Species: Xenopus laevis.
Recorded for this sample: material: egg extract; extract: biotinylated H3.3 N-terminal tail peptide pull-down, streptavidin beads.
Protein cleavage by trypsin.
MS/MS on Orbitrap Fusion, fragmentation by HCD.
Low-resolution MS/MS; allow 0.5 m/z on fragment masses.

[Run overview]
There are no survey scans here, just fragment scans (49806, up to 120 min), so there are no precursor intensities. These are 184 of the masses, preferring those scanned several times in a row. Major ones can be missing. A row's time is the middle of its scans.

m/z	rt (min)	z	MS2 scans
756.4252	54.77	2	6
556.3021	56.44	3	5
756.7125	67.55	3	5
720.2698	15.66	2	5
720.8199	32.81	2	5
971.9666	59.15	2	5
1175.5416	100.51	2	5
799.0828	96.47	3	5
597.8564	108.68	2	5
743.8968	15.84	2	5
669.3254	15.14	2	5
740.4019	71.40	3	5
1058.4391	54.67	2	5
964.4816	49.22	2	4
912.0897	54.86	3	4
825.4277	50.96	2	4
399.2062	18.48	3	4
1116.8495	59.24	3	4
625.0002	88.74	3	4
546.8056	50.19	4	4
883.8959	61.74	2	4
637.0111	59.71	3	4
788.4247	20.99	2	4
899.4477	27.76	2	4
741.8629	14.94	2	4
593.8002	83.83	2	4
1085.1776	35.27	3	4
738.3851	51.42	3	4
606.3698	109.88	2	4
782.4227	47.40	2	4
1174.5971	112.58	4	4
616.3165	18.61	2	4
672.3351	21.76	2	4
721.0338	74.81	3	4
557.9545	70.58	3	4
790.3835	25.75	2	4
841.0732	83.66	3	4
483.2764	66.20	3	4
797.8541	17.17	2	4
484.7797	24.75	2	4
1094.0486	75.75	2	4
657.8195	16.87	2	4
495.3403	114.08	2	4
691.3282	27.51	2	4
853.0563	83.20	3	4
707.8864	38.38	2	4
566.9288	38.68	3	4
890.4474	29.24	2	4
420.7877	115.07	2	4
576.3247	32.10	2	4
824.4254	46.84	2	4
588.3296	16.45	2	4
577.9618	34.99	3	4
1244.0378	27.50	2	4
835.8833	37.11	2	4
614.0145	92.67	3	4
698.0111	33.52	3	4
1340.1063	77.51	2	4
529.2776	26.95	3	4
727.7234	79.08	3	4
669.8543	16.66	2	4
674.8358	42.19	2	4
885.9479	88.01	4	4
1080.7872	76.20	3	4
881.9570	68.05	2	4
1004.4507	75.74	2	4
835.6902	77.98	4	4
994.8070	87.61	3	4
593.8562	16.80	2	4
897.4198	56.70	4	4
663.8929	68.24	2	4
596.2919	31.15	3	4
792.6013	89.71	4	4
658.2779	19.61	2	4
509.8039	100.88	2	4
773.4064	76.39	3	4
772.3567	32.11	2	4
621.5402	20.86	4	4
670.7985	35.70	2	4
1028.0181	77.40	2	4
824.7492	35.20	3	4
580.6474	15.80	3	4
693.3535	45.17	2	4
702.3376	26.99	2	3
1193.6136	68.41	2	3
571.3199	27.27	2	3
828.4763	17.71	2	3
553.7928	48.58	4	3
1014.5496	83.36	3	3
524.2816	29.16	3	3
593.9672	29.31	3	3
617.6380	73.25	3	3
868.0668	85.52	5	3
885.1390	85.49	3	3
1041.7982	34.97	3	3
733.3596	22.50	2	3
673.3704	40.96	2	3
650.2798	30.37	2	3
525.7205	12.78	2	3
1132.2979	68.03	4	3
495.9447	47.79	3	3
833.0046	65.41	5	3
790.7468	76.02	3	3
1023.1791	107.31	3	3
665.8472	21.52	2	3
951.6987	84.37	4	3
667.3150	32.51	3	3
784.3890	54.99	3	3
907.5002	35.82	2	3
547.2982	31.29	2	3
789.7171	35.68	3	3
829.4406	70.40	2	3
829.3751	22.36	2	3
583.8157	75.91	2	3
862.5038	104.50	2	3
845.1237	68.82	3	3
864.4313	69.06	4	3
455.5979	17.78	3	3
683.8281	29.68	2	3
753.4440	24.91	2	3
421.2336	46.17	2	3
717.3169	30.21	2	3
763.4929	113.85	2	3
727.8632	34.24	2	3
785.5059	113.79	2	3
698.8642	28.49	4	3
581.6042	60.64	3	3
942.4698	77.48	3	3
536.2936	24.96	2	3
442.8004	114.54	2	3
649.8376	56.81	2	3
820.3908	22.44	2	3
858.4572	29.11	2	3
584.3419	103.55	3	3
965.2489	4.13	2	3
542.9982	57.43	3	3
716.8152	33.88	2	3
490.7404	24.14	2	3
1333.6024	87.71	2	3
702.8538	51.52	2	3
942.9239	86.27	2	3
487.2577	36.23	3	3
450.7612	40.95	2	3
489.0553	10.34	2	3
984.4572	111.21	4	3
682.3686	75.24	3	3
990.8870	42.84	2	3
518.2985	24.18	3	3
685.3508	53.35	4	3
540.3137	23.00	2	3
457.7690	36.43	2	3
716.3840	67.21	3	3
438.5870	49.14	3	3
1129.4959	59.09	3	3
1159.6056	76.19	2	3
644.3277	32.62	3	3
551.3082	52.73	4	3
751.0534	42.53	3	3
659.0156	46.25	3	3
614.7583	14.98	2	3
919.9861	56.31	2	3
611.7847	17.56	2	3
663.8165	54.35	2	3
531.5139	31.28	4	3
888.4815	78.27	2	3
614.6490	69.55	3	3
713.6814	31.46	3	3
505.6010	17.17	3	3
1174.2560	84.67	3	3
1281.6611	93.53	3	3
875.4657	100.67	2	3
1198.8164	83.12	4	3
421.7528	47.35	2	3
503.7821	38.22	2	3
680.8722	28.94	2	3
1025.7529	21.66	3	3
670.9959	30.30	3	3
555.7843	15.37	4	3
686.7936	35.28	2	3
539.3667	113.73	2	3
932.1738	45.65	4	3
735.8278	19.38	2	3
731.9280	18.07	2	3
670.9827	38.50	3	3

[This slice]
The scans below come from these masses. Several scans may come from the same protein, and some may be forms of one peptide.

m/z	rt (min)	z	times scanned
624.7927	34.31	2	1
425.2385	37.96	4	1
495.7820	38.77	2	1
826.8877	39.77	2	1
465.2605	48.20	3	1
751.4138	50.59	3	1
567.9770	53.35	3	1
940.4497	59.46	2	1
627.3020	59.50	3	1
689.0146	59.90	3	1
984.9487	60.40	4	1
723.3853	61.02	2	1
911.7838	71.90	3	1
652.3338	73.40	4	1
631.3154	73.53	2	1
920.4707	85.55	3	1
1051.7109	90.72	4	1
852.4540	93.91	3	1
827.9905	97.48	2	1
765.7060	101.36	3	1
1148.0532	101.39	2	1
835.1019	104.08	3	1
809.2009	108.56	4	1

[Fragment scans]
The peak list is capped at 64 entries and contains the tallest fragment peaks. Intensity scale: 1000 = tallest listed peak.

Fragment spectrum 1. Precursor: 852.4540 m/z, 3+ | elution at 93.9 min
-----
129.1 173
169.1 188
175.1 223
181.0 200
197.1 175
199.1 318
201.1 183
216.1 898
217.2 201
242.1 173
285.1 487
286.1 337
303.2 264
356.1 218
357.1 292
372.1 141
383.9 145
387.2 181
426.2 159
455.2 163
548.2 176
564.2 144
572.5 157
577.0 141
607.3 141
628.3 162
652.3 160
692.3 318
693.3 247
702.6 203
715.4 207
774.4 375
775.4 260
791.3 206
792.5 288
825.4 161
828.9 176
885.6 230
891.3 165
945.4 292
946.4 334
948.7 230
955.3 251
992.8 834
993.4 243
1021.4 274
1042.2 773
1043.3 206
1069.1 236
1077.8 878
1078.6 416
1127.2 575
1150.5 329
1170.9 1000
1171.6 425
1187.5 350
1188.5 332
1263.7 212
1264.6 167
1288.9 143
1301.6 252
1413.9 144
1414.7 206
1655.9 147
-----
Annotation:
* 175.1 = y1
* 199.1 = b2-NH3
* 216.1 = b2
* 285.1 = b3-H2O
* 303.2 = b3
* 455.2 = b5-H2O
* 548.2 = y4
* 628.3 = b12++
* 774.4 = y6
* 828.9 = y14++
* 891.3 = b17++
* 945.4 = y8
* 992.8 = y17++
* 1042.2 = y18++
* 1077.8 = y19++
* 1127.2 = y20++
* 1170.9 = y21++
* 1187.5 = y10
* 1188.5 = y10 iso1
* 1655.9 = y14
Peptide: SQSVAVSQLLELINKGNPEPFER
Reliability: 99%
Protein: Maternal DNA replication licensing factor mcm3 (mmcm3, P49739)

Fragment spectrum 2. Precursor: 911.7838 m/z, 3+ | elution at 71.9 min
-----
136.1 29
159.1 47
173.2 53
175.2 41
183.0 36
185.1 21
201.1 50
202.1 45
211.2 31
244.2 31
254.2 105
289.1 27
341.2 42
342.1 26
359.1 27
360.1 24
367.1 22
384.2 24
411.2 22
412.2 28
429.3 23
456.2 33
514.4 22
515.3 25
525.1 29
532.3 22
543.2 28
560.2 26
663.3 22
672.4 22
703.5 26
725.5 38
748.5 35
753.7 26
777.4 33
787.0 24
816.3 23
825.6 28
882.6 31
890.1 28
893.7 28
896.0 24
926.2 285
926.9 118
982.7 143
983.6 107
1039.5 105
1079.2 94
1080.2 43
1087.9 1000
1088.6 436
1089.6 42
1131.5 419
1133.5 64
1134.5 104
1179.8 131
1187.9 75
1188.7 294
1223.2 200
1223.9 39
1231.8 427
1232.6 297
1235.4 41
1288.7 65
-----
Annotation:
* 136.1 = Y immonium
* 175.2 = y1
* 244.2 = a3
* 254.2 = b3-H2O
* 341.2 = b4-H2O
* 359.1 = b4
* 456.2 = b5-NH3
* 515.3 = y4-NH3
* 532.3 = y4
* 560.2 = b6
* 825.6 = y12++
* 926.2 = y14++
* 982.7 = y15++
* 1087.9 = y17++
* 1131.5 = y18++
* 1231.8 = y20++
Peptide: ASISNSPLISNYQLYWNSYNSRR
Reliability: 99%
Protein: Protein NDRG2 (ndrg2, Q7ZY73)

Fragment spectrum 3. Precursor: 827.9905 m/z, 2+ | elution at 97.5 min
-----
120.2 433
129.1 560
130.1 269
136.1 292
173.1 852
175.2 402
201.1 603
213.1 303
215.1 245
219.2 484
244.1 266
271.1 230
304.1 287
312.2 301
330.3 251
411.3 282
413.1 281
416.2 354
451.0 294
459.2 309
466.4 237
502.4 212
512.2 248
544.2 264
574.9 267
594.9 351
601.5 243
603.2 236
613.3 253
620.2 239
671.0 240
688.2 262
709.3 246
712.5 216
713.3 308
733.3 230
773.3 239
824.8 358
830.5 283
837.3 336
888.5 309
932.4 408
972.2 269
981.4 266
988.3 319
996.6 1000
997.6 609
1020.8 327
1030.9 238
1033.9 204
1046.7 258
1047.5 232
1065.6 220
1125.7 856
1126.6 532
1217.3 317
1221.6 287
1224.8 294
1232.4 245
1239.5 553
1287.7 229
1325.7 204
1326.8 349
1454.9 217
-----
Annotation:
* 173.1 = a2
* 175.2 = y1
* 201.1 = b2
* 271.1 = y2-NH3
* 312.2 = b3-H2O
* 330.3 = b3
* 413.1 = b4-H2O
* 502.4 = a5
* 512.2 = b5-H2O
* 613.3 = y5
* 712.5 = y6
* 773.3 = b8
* 830.5 = b9
* 996.6 = y10
* 997.6 = y10 iso1
* 1125.7 = y11
* 1126.6 = y11 iso1
* 1224.8 = y12
* 1325.7 = y13
* 1454.9 = y14
Peptide: TVETVEGGGIVVLLLR
Reliability: 99%
Protein: RNA cytidine acetyltransferase (NAT10, A0A974D1F3)

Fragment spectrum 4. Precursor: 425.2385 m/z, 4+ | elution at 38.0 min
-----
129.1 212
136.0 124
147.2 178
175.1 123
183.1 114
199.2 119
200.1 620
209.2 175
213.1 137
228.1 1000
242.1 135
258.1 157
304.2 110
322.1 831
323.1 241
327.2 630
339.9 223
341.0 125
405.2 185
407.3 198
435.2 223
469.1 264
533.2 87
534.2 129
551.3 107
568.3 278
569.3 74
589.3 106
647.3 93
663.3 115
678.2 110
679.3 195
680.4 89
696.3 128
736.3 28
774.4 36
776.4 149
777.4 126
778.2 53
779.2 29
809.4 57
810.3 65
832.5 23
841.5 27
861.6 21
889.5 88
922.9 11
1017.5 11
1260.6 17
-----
Annotation:
* 129.1 = y1-H2O
* 147.2 = y1
* 258.1 = y2-NH3
* 304.2 = b3-H2O
* 322.1 = b3
* 405.2 = y7++
* 407.3 = a4
* 435.2 = b4
* 469.1 = y4
* 551.3 = y5-NH3
* 568.3 = y5
* 569.3 = y5 iso1
* 647.3 = b6
* 678.2 = y6-H2O
* 679.3 = y6-NH3
* 680.4 = y6-NH3 iso1
* 696.3 = y6
* 776.4 = b7 or b14++
* 809.4 = y7
* 889.5 = b8
Peptide: LAHIPDEIIQVGHQK
Reliability: 99%
Protein: DNA mismatch repair protein (XELAEV_18026119mg, A0A974HIR2)

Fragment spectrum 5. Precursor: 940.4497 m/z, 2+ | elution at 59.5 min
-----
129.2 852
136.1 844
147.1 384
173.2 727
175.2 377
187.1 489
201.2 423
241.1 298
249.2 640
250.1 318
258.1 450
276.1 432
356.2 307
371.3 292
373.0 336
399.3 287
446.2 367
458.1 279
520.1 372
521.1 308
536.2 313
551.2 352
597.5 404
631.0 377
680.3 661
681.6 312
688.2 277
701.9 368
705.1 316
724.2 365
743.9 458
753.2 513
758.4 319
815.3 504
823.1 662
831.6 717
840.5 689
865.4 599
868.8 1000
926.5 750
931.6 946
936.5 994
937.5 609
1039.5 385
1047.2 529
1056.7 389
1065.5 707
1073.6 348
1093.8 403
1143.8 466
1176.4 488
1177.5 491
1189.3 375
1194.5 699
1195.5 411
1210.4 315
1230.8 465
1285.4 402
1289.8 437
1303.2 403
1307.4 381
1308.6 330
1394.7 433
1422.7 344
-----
Annotation:
* 147.1 = y1
* 173.2 = a2
* 201.2 = b2
* 276.1 = y2
* 458.1 = b4
* 551.2 = y4
* 680.3 = y5
* 815.3 = b7
* 840.5 = y14++
* 865.4 = y7
* 931.6 = precursor-H2O++
* 936.5 = y8
* 937.5 = y8 iso1
* 1065.5 = y9
* 1194.5 = y10
* 1195.5 = y10 iso1
* 1422.7 = y12
Peptide: SLQEDLEEAGKEFQEK
Reliability: 99%
Protein: RNA cytidine acetyltransferase (NAT10, A0A974D1F3)

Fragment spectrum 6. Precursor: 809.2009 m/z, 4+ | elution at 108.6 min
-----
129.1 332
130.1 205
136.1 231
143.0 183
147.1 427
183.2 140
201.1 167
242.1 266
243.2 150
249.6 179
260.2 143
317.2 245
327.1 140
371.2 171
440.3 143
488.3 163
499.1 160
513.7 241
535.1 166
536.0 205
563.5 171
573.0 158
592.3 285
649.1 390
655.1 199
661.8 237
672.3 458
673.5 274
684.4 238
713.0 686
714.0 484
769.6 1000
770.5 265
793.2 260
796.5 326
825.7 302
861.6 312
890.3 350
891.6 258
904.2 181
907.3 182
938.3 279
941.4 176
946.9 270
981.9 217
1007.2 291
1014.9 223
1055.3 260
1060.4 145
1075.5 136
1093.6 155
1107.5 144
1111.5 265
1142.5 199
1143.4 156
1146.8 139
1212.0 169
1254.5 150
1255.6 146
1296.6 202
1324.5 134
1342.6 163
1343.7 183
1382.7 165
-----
Annotation:
* 129.1 = y1-H2O
* 147.1 = y1
* 317.2 = y3
* 536.0 = b10++
* 592.3 = b11++
* 649.1 = b12++
* 672.3 = y7
* 713.0 = b13++
* 769.6 = b14++
* 825.7 = b15++
* 861.6 = b16++
* 890.3 = b17++
* 941.4 = b9
* 946.9 = b18++
* 981.9 = b19++
* 1111.5 = b21++
* 1142.5 = y11
* 1143.4 = y11 iso1
* 1296.6 = b12
* 1342.6 = y13
Peptide: KGTDRAAQIELLQLLAGIAEENNLGQGIAVK
Reliability: 99%
Protein: Eukaryotic translation initiation factor 3 subunit C (eif3c, Q4QR58)

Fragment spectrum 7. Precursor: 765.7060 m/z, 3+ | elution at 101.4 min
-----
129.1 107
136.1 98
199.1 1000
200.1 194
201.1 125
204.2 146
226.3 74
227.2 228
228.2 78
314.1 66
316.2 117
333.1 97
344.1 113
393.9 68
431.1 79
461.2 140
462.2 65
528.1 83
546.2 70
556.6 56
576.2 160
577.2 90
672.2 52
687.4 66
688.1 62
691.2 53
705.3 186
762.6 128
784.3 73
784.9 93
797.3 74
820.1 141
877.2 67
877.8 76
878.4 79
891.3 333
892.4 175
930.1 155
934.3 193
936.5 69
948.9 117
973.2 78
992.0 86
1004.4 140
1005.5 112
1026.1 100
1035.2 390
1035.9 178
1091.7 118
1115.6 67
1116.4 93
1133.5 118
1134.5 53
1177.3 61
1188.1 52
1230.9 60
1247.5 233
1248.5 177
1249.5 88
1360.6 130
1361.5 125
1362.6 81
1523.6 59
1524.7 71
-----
Annotation:
* 129.1 = y1-H2O
* 136.1 = Y immonium
* 199.1 = a2
* 204.2 = y2
* 227.2 = b2
* 314.1 = b3
* 333.1 = y3
* 461.2 = y4
* 576.2 = y5
* 687.4 = y6-H2O
* 705.3 = y6
* 762.6 = y12++
* 820.1 = y13++
* 877.8 = y14++
* 891.3 = y7
* 892.4 = y7 iso1
* 934.3 = y15++
* 1004.4 = y8
* 1005.5 = y8 iso1
* 1026.1 = y17-H2O++
* 1035.2 = y17++
* 1091.7 = y18++
* 1116.4 = y9-NH3
* 1133.5 = y9
* 1134.5 = y9 iso1
* 1247.5 = y10
* 1248.5 = y10 iso1
* 1360.6 = y11
* 1361.5 = y11 iso1
* 1523.6 = y12
Peptide: LLSDLDDYLNELWEDKEGK
Reliability: 99%
Protein: Eukaryotic translation initiation factor 3 subunit C (eif3c, Q4QR58)

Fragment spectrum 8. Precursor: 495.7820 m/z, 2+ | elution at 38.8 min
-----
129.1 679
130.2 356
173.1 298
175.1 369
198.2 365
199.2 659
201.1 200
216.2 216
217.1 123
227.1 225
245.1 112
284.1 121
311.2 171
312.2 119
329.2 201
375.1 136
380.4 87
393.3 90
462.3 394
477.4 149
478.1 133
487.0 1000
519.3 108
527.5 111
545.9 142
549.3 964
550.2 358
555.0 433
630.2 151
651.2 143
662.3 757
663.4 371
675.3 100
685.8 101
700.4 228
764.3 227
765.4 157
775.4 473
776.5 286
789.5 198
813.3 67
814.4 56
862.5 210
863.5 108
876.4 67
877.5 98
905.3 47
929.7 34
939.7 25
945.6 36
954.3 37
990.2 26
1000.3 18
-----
Annotation:
* 175.1 = y1
* 198.2 = b2-H2O
* 199.2 = b2-NH3
* 216.2 = b2
* 245.1 = y2-NH3
* 311.2 = b3-H2O
* 329.2 = b3
* 375.1 = y3
* 462.3 = y4
* 487.0 = precursor-H2O++
* 549.3 = y5
* 550.2 = y5 iso1
* 662.3 = y6
* 663.4 = y6 iso1
* 775.4 = y7
* 776.5 = y7 iso1
* 862.5 = y8
* 863.5 = y8 iso1
Peptide: QSILSSLSR
Reliability: 99%
Protein: RNA cytidine acetyltransferase (NAT10, A0A974D1F3)

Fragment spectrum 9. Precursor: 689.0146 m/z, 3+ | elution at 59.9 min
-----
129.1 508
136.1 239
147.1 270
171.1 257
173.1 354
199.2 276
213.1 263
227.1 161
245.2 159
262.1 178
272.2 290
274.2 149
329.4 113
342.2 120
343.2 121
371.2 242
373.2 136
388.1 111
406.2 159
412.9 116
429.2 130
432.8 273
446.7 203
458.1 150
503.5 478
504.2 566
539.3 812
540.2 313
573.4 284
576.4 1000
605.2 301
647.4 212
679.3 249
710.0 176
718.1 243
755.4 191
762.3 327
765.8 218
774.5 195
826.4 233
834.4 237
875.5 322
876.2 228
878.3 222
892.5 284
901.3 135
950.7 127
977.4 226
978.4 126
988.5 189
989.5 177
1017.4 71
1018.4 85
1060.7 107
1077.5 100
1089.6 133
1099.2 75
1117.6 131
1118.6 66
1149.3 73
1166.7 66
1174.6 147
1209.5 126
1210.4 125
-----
Annotation:
* 272.2 = a3
* 406.2 = y4
* 446.7 = b8++
* 504.2 = b9++
* 539.3 = b10++
* 647.4 = y6
* 710.0 = b13++
* 755.4 = b7
* 762.3 = y7
* 875.5 = y8
* 892.5 = b8
* 988.5 = y9
* 1077.5 = b10
Peptide: (-17.03)-QGMIRDAHNALLDIQSSGR
Reliability: 99%
Protein: Eukaryotic translation initiation factor 3 subunit C (eif3c, Q4QR58)

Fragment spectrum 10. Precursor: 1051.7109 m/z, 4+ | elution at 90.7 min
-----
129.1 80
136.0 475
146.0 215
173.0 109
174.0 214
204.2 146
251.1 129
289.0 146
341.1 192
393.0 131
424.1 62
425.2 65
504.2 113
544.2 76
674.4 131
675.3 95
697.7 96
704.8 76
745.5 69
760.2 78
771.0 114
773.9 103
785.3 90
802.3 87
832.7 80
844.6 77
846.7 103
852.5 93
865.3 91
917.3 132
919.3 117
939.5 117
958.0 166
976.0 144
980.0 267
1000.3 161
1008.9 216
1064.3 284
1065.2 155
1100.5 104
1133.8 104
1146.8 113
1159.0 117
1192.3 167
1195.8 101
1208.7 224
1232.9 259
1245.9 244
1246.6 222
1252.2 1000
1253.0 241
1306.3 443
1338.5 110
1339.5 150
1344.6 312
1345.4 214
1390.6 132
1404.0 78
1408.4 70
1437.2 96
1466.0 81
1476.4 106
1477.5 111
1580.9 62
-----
Annotation:
* 129.1 = y1-H2O
* 136.0 = Y immonium
* 146.0 = a1
* 174.0 = b1
* 204.2 = y2
* 289.0 = b2
* 341.1 = y3
* 424.1 = a3
* 504.2 = y4
* 674.4 = y6
* 785.3 = y7-NH3
* 802.3 = y7
* 917.3 = y8
* 939.5 = b16++
* 1064.3 = y26+++
* 1232.9 = y31+++
* 1306.3 = y33+++
* 1344.6 = y34+++
* 1390.6 = y12
Peptide: (+42.01)-MDYGGGFEDHELREAQREYLDFLDDDQDQGLYHGK
Reliability: 90%
Protein: Maternal DNA replication licensing factor mcm3 (mmcm3, P49739)

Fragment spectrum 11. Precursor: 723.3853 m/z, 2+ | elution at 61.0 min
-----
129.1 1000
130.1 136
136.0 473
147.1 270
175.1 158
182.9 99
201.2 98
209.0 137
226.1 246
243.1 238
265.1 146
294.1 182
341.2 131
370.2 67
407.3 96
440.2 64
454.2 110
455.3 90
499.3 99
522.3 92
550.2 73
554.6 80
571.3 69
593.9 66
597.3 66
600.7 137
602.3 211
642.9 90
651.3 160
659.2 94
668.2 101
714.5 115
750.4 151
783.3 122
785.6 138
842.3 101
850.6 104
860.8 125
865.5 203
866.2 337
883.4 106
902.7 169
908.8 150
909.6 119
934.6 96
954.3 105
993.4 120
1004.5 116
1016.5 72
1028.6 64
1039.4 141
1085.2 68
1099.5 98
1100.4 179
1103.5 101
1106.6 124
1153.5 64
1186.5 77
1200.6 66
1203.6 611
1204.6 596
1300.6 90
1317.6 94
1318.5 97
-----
Annotation:
* 129.1 = y1-H2O
* 147.1 = y1
* 226.1 = b2-NH3
* 243.1 = b2
* 294.1 = y2
* 407.3 = y3
* 454.2 = b4
* 522.3 = y4
* 602.3 = y10++
* 651.3 = y5
* 659.2 = y11++
* 714.5 = precursor-H2O++
* 750.4 = y6
* 1039.4 = b9
* 1106.6 = y9
* 1186.5 = y10-NH3
* 1203.6 = y10
* 1300.6 = y11-NH3
* 1317.6 = y11
* 1318.5 = y11 iso1
Peptide: KNPNELVEDLFK
Reliability: 99%
Protein: NSFL1 cofactor p47 (nsfl1c.L, Q7ZYT4)

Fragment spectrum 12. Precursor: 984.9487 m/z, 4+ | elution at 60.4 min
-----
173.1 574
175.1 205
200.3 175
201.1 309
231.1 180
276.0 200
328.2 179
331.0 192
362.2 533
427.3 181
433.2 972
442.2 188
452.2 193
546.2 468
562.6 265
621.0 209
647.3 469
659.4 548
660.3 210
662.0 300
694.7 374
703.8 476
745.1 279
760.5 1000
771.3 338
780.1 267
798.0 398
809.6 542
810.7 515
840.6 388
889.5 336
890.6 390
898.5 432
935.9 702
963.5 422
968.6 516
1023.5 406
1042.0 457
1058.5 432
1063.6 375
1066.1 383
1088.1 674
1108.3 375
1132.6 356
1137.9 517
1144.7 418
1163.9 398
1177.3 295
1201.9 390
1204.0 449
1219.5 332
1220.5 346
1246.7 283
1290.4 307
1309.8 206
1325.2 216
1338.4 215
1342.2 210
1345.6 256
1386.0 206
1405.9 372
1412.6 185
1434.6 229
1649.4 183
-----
Annotation: no ion series assigned
Peptide: none found

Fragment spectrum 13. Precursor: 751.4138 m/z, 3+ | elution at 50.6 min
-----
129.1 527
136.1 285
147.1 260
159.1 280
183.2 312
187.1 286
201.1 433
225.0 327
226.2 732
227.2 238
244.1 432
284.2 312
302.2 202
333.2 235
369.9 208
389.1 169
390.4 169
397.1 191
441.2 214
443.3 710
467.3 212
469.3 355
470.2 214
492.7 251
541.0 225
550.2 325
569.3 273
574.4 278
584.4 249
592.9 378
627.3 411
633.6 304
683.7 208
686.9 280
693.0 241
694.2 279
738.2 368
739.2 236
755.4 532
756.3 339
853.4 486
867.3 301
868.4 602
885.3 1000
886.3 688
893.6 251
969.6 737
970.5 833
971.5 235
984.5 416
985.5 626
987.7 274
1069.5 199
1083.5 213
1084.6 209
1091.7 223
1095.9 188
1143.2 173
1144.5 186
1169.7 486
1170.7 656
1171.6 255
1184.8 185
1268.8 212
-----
Annotation:
* 129.1 = y1-H2O
* 136.1 = Y immonium
* 147.1 = y1
* 225.0 = b2
* 226.2 = y2-H2O
* 244.1 = y2
* 333.2 = b6++
* 443.3 = b8++
* 469.3 = y4
* 492.7 = b9++
* 550.2 = b5-H2O
* 592.9 = b11++
* 627.3 = y6
* 693.0 = b13++
* 755.4 = y7
* 756.3 = y7 iso1
* 868.4 = y8
* 885.3 = b8
* 886.3 = b8 iso1
* 893.6 = y17++
* 969.6 = y9
* 984.5 = b9
* 1083.5 = b10
* 1169.7 = y11
* 1268.8 = y12
Peptide: HSIETPYGVVTVTIQGTPKPK
Reliability: 99%
Protein: Protein NDRG2 (ndrg2, Q7ZY73)

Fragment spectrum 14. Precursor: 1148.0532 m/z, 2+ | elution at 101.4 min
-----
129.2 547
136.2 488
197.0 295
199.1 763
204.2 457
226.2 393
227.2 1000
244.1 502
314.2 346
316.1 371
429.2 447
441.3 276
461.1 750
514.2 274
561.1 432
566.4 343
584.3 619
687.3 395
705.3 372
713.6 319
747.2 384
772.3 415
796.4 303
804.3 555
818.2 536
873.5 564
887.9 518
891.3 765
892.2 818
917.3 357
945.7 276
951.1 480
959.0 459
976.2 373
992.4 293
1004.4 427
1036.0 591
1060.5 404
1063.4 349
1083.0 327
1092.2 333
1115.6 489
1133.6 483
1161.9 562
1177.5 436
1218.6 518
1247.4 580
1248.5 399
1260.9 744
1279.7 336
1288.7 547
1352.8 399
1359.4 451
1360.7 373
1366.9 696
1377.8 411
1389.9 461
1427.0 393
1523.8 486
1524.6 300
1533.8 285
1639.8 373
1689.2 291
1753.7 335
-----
The same neutral mass as scan 7, at another charge and at about the same time. The peaks in common include scan 7's y4, y6, y7, y8, y9, y10, y11 and y12.
Annotation:
* 136.2 = Y immonium
* 199.1 = a2
* 204.2 = y2
* 227.2 = b2
* 314.2 = b3
* 429.2 = b4
* 461.1 = y4
* 514.2 = a5
* 705.3 = y6
* 772.3 = b7
* 891.3 = y7
* 1004.4 = y8
* 1133.6 = y9
* 1247.4 = y10
* 1248.5 = y10 iso1
* 1360.7 = y11
* 1523.8 = y12
* 1524.6 = y12 iso1
* 1753.7 = y14
Peptide: LLSDLDDYLNELWEDKEGK
Reliability: 99%
Protein: Eukaryotic translation initiation factor 3 subunit C (eif3c, Q4QR58)

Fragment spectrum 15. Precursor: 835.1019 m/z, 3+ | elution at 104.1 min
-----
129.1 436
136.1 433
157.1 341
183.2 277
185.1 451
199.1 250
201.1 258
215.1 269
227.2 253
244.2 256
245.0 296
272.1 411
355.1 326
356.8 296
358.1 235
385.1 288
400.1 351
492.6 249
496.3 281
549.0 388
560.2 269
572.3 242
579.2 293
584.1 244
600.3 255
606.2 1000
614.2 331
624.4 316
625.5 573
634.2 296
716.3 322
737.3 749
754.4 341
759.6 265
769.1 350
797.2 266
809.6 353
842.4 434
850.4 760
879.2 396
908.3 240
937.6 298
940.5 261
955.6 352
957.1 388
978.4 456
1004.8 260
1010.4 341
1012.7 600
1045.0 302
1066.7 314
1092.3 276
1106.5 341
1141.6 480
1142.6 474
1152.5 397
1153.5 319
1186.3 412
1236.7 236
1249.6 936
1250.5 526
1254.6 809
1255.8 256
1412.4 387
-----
Annotation:
* 129.1 = a2
* 157.1 = b2 or y1-H2O
* 272.1 = b3
* 400.1 = b4
* 606.2 = y5
* 625.5 = y11++
* 737.3 = y6
* 850.4 = y7
* 940.5 = b17-H2O++
* 978.4 = y8
* 1141.6 = b10
* 1152.5 = y10
* 1153.5 = y10 iso1
* 1249.6 = y11
* 1250.5 = y11 iso1
* 1254.6 = b11
Peptide: GVDQLEKEIELPSSQLMGLFNR
Reliability: 99%
Protein: RNA cytidine acetyltransferase (NAT10, A0A974D1F3)

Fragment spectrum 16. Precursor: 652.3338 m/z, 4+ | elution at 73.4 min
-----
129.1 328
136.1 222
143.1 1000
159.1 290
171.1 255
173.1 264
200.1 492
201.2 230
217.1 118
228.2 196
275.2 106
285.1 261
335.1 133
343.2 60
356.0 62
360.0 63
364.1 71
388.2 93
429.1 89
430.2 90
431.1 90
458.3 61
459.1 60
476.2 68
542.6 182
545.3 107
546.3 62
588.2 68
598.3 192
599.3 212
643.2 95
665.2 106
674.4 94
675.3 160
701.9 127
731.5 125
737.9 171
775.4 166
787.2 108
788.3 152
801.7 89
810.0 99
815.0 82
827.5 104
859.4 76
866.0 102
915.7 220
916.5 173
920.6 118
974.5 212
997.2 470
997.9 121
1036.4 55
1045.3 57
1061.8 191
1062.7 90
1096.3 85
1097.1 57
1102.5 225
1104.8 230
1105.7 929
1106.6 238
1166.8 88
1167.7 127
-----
Annotation:
* 129.1 = y1-H2O
* 136.1 = Y immonium
* 143.1 = a2
* 159.1 = W immonium
* 171.1 = b2
* 275.2 = y2
* 285.1 = b3
* 388.2 = y3
* 588.2 = y9++
* 598.3 = y5-H2O
* 599.3 = y5-NH3
* 665.2 = y16+++
* 731.5 = y12++
* 859.4 = b8-NH3
* 866.0 = y14++
* 915.7 = y15++
* 997.2 = y16++
* 1061.8 = y17++
* 1166.8 = b20++
Peptide: GINLSEYVIRGDDEEWNEVLKK
Reliability: 99%
Protein: RNA cytidine acetyltransferase (NAT10, A0A974D1F3)

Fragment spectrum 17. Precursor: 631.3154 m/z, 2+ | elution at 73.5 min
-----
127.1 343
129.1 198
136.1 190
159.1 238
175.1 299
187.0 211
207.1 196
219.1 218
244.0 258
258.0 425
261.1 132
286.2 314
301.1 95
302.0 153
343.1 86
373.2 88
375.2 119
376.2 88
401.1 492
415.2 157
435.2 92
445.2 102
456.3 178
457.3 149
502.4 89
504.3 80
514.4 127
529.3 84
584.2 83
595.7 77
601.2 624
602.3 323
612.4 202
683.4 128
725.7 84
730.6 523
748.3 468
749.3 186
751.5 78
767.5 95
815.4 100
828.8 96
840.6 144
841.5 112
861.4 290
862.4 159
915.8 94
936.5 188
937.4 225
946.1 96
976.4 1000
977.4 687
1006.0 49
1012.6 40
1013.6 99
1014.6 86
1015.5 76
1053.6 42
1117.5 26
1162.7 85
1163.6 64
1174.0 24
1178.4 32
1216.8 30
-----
Annotation:
* 159.1 = W immonium
* 175.1 = y1
* 258.0 = a2
* 286.2 = b2
* 301.1 = y5++
* 373.2 = a3
* 375.2 = y3
* 401.1 = b3
* 504.3 = y4
* 584.2 = y5-NH3
* 601.2 = y5
* 602.3 = y5 iso1
* 748.3 = y6
* 749.3 = y6 iso1
* 861.4 = y7
* 862.4 = y7 iso1
* 976.4 = y8
* 977.4 = y8 iso1
Peptide: VWDLFPEAER
Reliability: 99%
Protein: Eukaryotic translation initiation factor 3 subunit C (eif3c, Q4QR58)

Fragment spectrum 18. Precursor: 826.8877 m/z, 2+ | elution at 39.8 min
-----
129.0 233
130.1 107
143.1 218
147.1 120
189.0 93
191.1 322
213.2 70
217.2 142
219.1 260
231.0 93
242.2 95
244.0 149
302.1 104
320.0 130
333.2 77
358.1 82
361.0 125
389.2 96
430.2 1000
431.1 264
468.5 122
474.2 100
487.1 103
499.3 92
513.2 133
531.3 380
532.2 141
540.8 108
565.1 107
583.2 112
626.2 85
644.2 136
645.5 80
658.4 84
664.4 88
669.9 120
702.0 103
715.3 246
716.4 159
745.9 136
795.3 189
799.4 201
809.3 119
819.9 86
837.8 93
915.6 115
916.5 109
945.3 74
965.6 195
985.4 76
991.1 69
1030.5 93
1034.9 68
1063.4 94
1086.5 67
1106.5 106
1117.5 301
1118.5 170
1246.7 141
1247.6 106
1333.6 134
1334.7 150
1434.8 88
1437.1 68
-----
Annotation:
* 129.0 = y1-H2O
* 147.1 = y1
* 191.1 = a2
* 219.1 = b2
* 302.1 = b3-H2O
* 320.0 = b3
* 333.2 = y3
* 389.2 = b4-H2O
* 430.2 = y4
* 431.1 = y4 iso1
* 513.2 = y5-H2O
* 531.3 = y5
* 532.2 = y5 iso1
* 626.2 = y6-H2O
* 644.2 = y6
* 715.3 = y7
* 915.6 = y9
* 991.1 = b10-H2O
* 1030.5 = y10
* 1117.5 = y11
* 1118.5 = y11 iso1
* 1246.7 = y12
* 1247.6 = y12 iso1
* 1333.6 = y13
* 1434.8 = y14
Peptide: SMTSESDSLALTPGEK
Reliability: 99%
Protein: DNA mismatch repair protein (XELAEV_18026119mg, A0A974HIR2)

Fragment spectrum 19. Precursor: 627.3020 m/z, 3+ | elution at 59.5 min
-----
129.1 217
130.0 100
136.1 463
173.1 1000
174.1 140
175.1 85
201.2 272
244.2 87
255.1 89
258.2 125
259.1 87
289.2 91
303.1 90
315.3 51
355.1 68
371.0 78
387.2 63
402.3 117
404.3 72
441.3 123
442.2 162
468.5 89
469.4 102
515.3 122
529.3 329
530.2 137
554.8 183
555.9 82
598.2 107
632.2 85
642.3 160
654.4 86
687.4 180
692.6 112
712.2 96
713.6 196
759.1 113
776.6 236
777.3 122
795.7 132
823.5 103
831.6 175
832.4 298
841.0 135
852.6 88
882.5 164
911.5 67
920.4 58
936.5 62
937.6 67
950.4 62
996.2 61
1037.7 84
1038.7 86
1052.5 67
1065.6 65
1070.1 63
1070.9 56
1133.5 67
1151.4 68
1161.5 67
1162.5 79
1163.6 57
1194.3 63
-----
Same neutral mass as scan 5, at another charge and at about the same time. Recurring here: scan 5's b2, y8 and y9.
Annotation:
* 129.1 = y1-H2O
* 173.1 = a2
* 201.2 = b2
* 258.2 = y2-H2O
* 387.2 = y3-NH3
* 404.3 = y3
* 441.3 = b4-NH3
* 654.4 = y11++
* 712.2 = y12++
* 776.6 = y13++
* 831.6 = y14-H2O++
* 936.5 = y8
* 1065.6 = y9
Peptide: SLQEDLEEAGKEFQEK
Reliability: 99%
Protein: RNA cytidine acetyltransferase (NAT10, A0A974D1F3)

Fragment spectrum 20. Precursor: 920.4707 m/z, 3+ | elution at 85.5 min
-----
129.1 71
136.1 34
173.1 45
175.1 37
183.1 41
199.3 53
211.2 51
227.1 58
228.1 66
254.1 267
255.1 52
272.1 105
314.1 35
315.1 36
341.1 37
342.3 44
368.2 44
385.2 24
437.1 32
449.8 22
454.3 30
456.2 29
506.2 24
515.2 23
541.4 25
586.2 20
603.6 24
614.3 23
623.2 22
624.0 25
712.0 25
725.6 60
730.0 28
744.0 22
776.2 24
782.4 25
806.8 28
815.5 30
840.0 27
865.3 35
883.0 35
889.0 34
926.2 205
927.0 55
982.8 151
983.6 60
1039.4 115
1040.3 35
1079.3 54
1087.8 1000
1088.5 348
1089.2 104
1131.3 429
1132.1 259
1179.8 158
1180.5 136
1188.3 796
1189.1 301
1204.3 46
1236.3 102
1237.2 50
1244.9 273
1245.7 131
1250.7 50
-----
Annotation:
* 136.1 = Y immonium
* 175.1 = y1
* 254.1 = b3-H2O
* 272.1 = b3
* 385.2 = b4
* 586.2 = b6
* 744.0 = y11++
* 782.4 = y6
* 926.2 = y14++
* 982.8 = y15++
* 1039.4 = y16++
* 1087.8 = y17++
* 1131.3 = y18++
* 1188.3 = y19++
* 1244.9 = y20++
Peptide: ASILNSPLISNYQLYWNSYNSRR
Reliability: 99%
Protein: a variant or close relative of Protein NDRG2 (ndrg2, Q7ZY73)

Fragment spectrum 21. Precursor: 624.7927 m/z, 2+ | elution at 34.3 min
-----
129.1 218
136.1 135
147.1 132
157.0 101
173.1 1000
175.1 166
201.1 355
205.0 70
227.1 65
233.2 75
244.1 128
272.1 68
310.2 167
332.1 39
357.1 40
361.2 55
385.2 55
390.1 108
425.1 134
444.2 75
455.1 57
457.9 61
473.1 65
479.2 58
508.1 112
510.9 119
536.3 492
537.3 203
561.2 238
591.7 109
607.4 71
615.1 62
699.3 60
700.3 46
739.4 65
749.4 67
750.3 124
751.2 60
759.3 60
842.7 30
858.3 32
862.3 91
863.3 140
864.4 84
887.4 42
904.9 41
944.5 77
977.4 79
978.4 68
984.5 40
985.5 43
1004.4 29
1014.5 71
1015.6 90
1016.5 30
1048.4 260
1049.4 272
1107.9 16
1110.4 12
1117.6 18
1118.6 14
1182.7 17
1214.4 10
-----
Annotation:
* 129.1 = y1-H2O
* 136.1 = Y immonium
* 147.1 = y1
* 173.1 = a2
* 201.1 = b2
* 244.1 = a3
* 272.1 = b3
* 310.2 = y2
* 536.3 = y4
* 537.3 = y4 iso1
* 699.3 = y5
* 862.3 = y6
* 977.4 = y7
* 1048.4 = y8
Peptide: TVADYYPEYK
Reliability: 99%
Protein: V-type proton ATPase subunit (XELAEV_18022497mg, A0A974HN83)

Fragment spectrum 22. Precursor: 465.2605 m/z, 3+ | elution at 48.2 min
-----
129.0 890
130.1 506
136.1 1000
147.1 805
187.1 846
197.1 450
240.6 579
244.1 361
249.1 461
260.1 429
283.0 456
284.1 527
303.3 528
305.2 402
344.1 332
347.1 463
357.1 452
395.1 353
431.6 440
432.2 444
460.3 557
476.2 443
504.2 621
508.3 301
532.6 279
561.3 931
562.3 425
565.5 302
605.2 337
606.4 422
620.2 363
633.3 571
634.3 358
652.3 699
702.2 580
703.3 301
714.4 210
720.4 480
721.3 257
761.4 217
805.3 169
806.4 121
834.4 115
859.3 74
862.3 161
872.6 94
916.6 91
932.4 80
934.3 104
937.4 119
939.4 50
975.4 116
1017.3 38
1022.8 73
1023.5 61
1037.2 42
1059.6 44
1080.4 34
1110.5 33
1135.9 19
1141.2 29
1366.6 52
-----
Annotation:
* 129.0 = y1-H2O
* 147.1 = y1
* 260.1 = y2
* 347.1 = y3
* 357.1 = b3
* 460.3 = y4
* 504.2 = b4
* 561.3 = y5
* 562.3 = y5 iso1
* 633.3 = b5
* 720.4 = b6
* 721.3 = b6 iso1
* 761.4 = y7
* 934.3 = b8
Peptide: AREFESLTLSLK
Reliability: 99%
Protein: DNA mismatch repair protein (XELAEV_18026119mg, A0A974HIR2)

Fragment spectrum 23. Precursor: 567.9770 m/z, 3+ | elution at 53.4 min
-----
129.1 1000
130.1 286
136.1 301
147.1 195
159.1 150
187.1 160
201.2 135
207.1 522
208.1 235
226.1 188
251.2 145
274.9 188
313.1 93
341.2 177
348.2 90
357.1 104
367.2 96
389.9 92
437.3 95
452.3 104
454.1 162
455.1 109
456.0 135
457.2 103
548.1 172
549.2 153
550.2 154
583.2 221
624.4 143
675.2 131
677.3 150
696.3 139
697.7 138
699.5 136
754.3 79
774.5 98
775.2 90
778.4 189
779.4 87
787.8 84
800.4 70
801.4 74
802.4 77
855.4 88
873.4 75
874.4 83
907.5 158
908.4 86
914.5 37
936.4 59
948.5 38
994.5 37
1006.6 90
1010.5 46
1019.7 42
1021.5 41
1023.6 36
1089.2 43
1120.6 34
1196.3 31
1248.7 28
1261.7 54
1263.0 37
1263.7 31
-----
Relative to scan 11, the neutral mass is about 256.15 Da heavier. Shared peaks include that scan's y1. Moved by the same mass, divided by the ion's charge: scan 11's y2 to 550.2 (y5 here), y5 to 907.5 (y8 here), y6 to 1006.6 (y9 here), y11++ to 787.8 (y14++ here).
Annotation:
* 129.1 = y1-H2O
* 147.1 = y1
* 226.1 = b2-NH3
* 274.9 = y3
* 389.9 = y7++
* 454.1 = b4 or y8++
* 550.2 = y5
* 583.2 = b5
* 696.3 = b6
* 778.4 = y7 or b14++
* 787.8 = y14++
* 907.5 = y8
* 908.4 = y8 iso1
* 1006.6 = y9
* 1021.5 = b9-H2O
* 1248.7 = y11
Peptide: KNPNELVEDLFKGAK
Reliability: 99%
Protein: NSFL1 cofactor p47 (nsfl1c.L, Q7ZYT4)

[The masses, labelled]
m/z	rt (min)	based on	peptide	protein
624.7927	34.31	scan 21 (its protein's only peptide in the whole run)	TVADYYPEYK	V-type proton ATPase subunit (A0A974HN83) (rests on one peptide)
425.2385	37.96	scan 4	LAHIPDEIIQVGHQK	DNA mismatch repair protein (A0A974HIR2)
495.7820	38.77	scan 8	QSILSSLSR	NAT10
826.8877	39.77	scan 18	SMTSESDSLALTPGEK	DNA mismatch repair protein (A0A974HIR2)
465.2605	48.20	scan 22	AREFESLTLSLK	DNA mismatch repair protein (A0A974HIR2)
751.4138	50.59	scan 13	HSIETPYGVVTVTIQGTPKPK	ndrg2
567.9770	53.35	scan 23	KNPNELVEDLFKGAK	nsfl1c.L
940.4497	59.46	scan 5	SLQEDLEEAGKEFQEK	NAT10
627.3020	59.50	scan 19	SLQEDLEEAGKEFQEK	NAT10
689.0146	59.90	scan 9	(-17.03)-QGMIRDAHNALLDIQSSGR	eif3c
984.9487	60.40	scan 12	unlabelled	-
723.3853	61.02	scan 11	KNPNELVEDLFK	nsfl1c.L
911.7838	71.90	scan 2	ASISNSPLISNYQLYWNSYNSRR	ndrg2
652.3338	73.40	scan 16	GINLSEYVIRGDDEEWNEVLKK	NAT10
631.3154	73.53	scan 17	VWDLFPEAER	eif3c
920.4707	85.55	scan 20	ASILNSPLISNYQLYWNSYNSRR	a variant or close relative of ndrg2
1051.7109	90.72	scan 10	(+42.01)-MDYGGGFEDHELREAQREYLDFLDDDQDQGLYHGK	mmcm3
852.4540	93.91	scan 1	SQSVAVSQLLELINKGNPEPFER	mmcm3
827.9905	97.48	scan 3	TVETVEGGGIVVLLLR	NAT10
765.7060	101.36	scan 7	LLSDLDDYLNELWEDKEGK	eif3c
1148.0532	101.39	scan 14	LLSDLDDYLNELWEDKEGK	eif3c
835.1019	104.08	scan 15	GVDQLEKEIELPSSQLMGLFNR	NAT10
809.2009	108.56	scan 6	KGTDRAAQIELLQLLAGIAEENNLGQGIAVK	eif3c

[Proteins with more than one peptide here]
- Scans 1 and 10: 2 peptides of Maternal DNA replication licensing factor mcm3 (mmcm3, P49739). These scans cover residues 1-35 and 759-781 of its 807 residues.
- Scans 2, 13 and 20: 3 peptides of Protein NDRG2 (ndrg2, Q7ZY73) or of its close relatives.
- Scans 3, 5, 8, 15, 16 and 19: 5 peptides of RNA cytidine acetyltransferase (NAT10, A0A974D1F3). These scans cover residues 262-277, 713-721, 1001-1022, 1057-1072 and 1082-1103 of its 1146 residues.
- Scans 4, 18 and 22: 3 peptides of DNA mismatch repair protein (XELAEV_18026119mg, A0A974HIR2). These scans cover residues 641-656 and 1287-1313 of its 1340 residues.
- Scans 6, 7, 9, 14 and 17: 4 peptides of Eukaryotic translation initiation factor 3 subunit C (eif3c, Q4QR58). These scans cover residues 109-127, 346-376, 625-643 and 767-776 of its 926 residues.
- Scans 11 and 23: 2 peptides of NSFL1 cofactor p47 (nsfl1c.L, Q7ZYT4). These scans cover residues 113-127 of its 370 residues.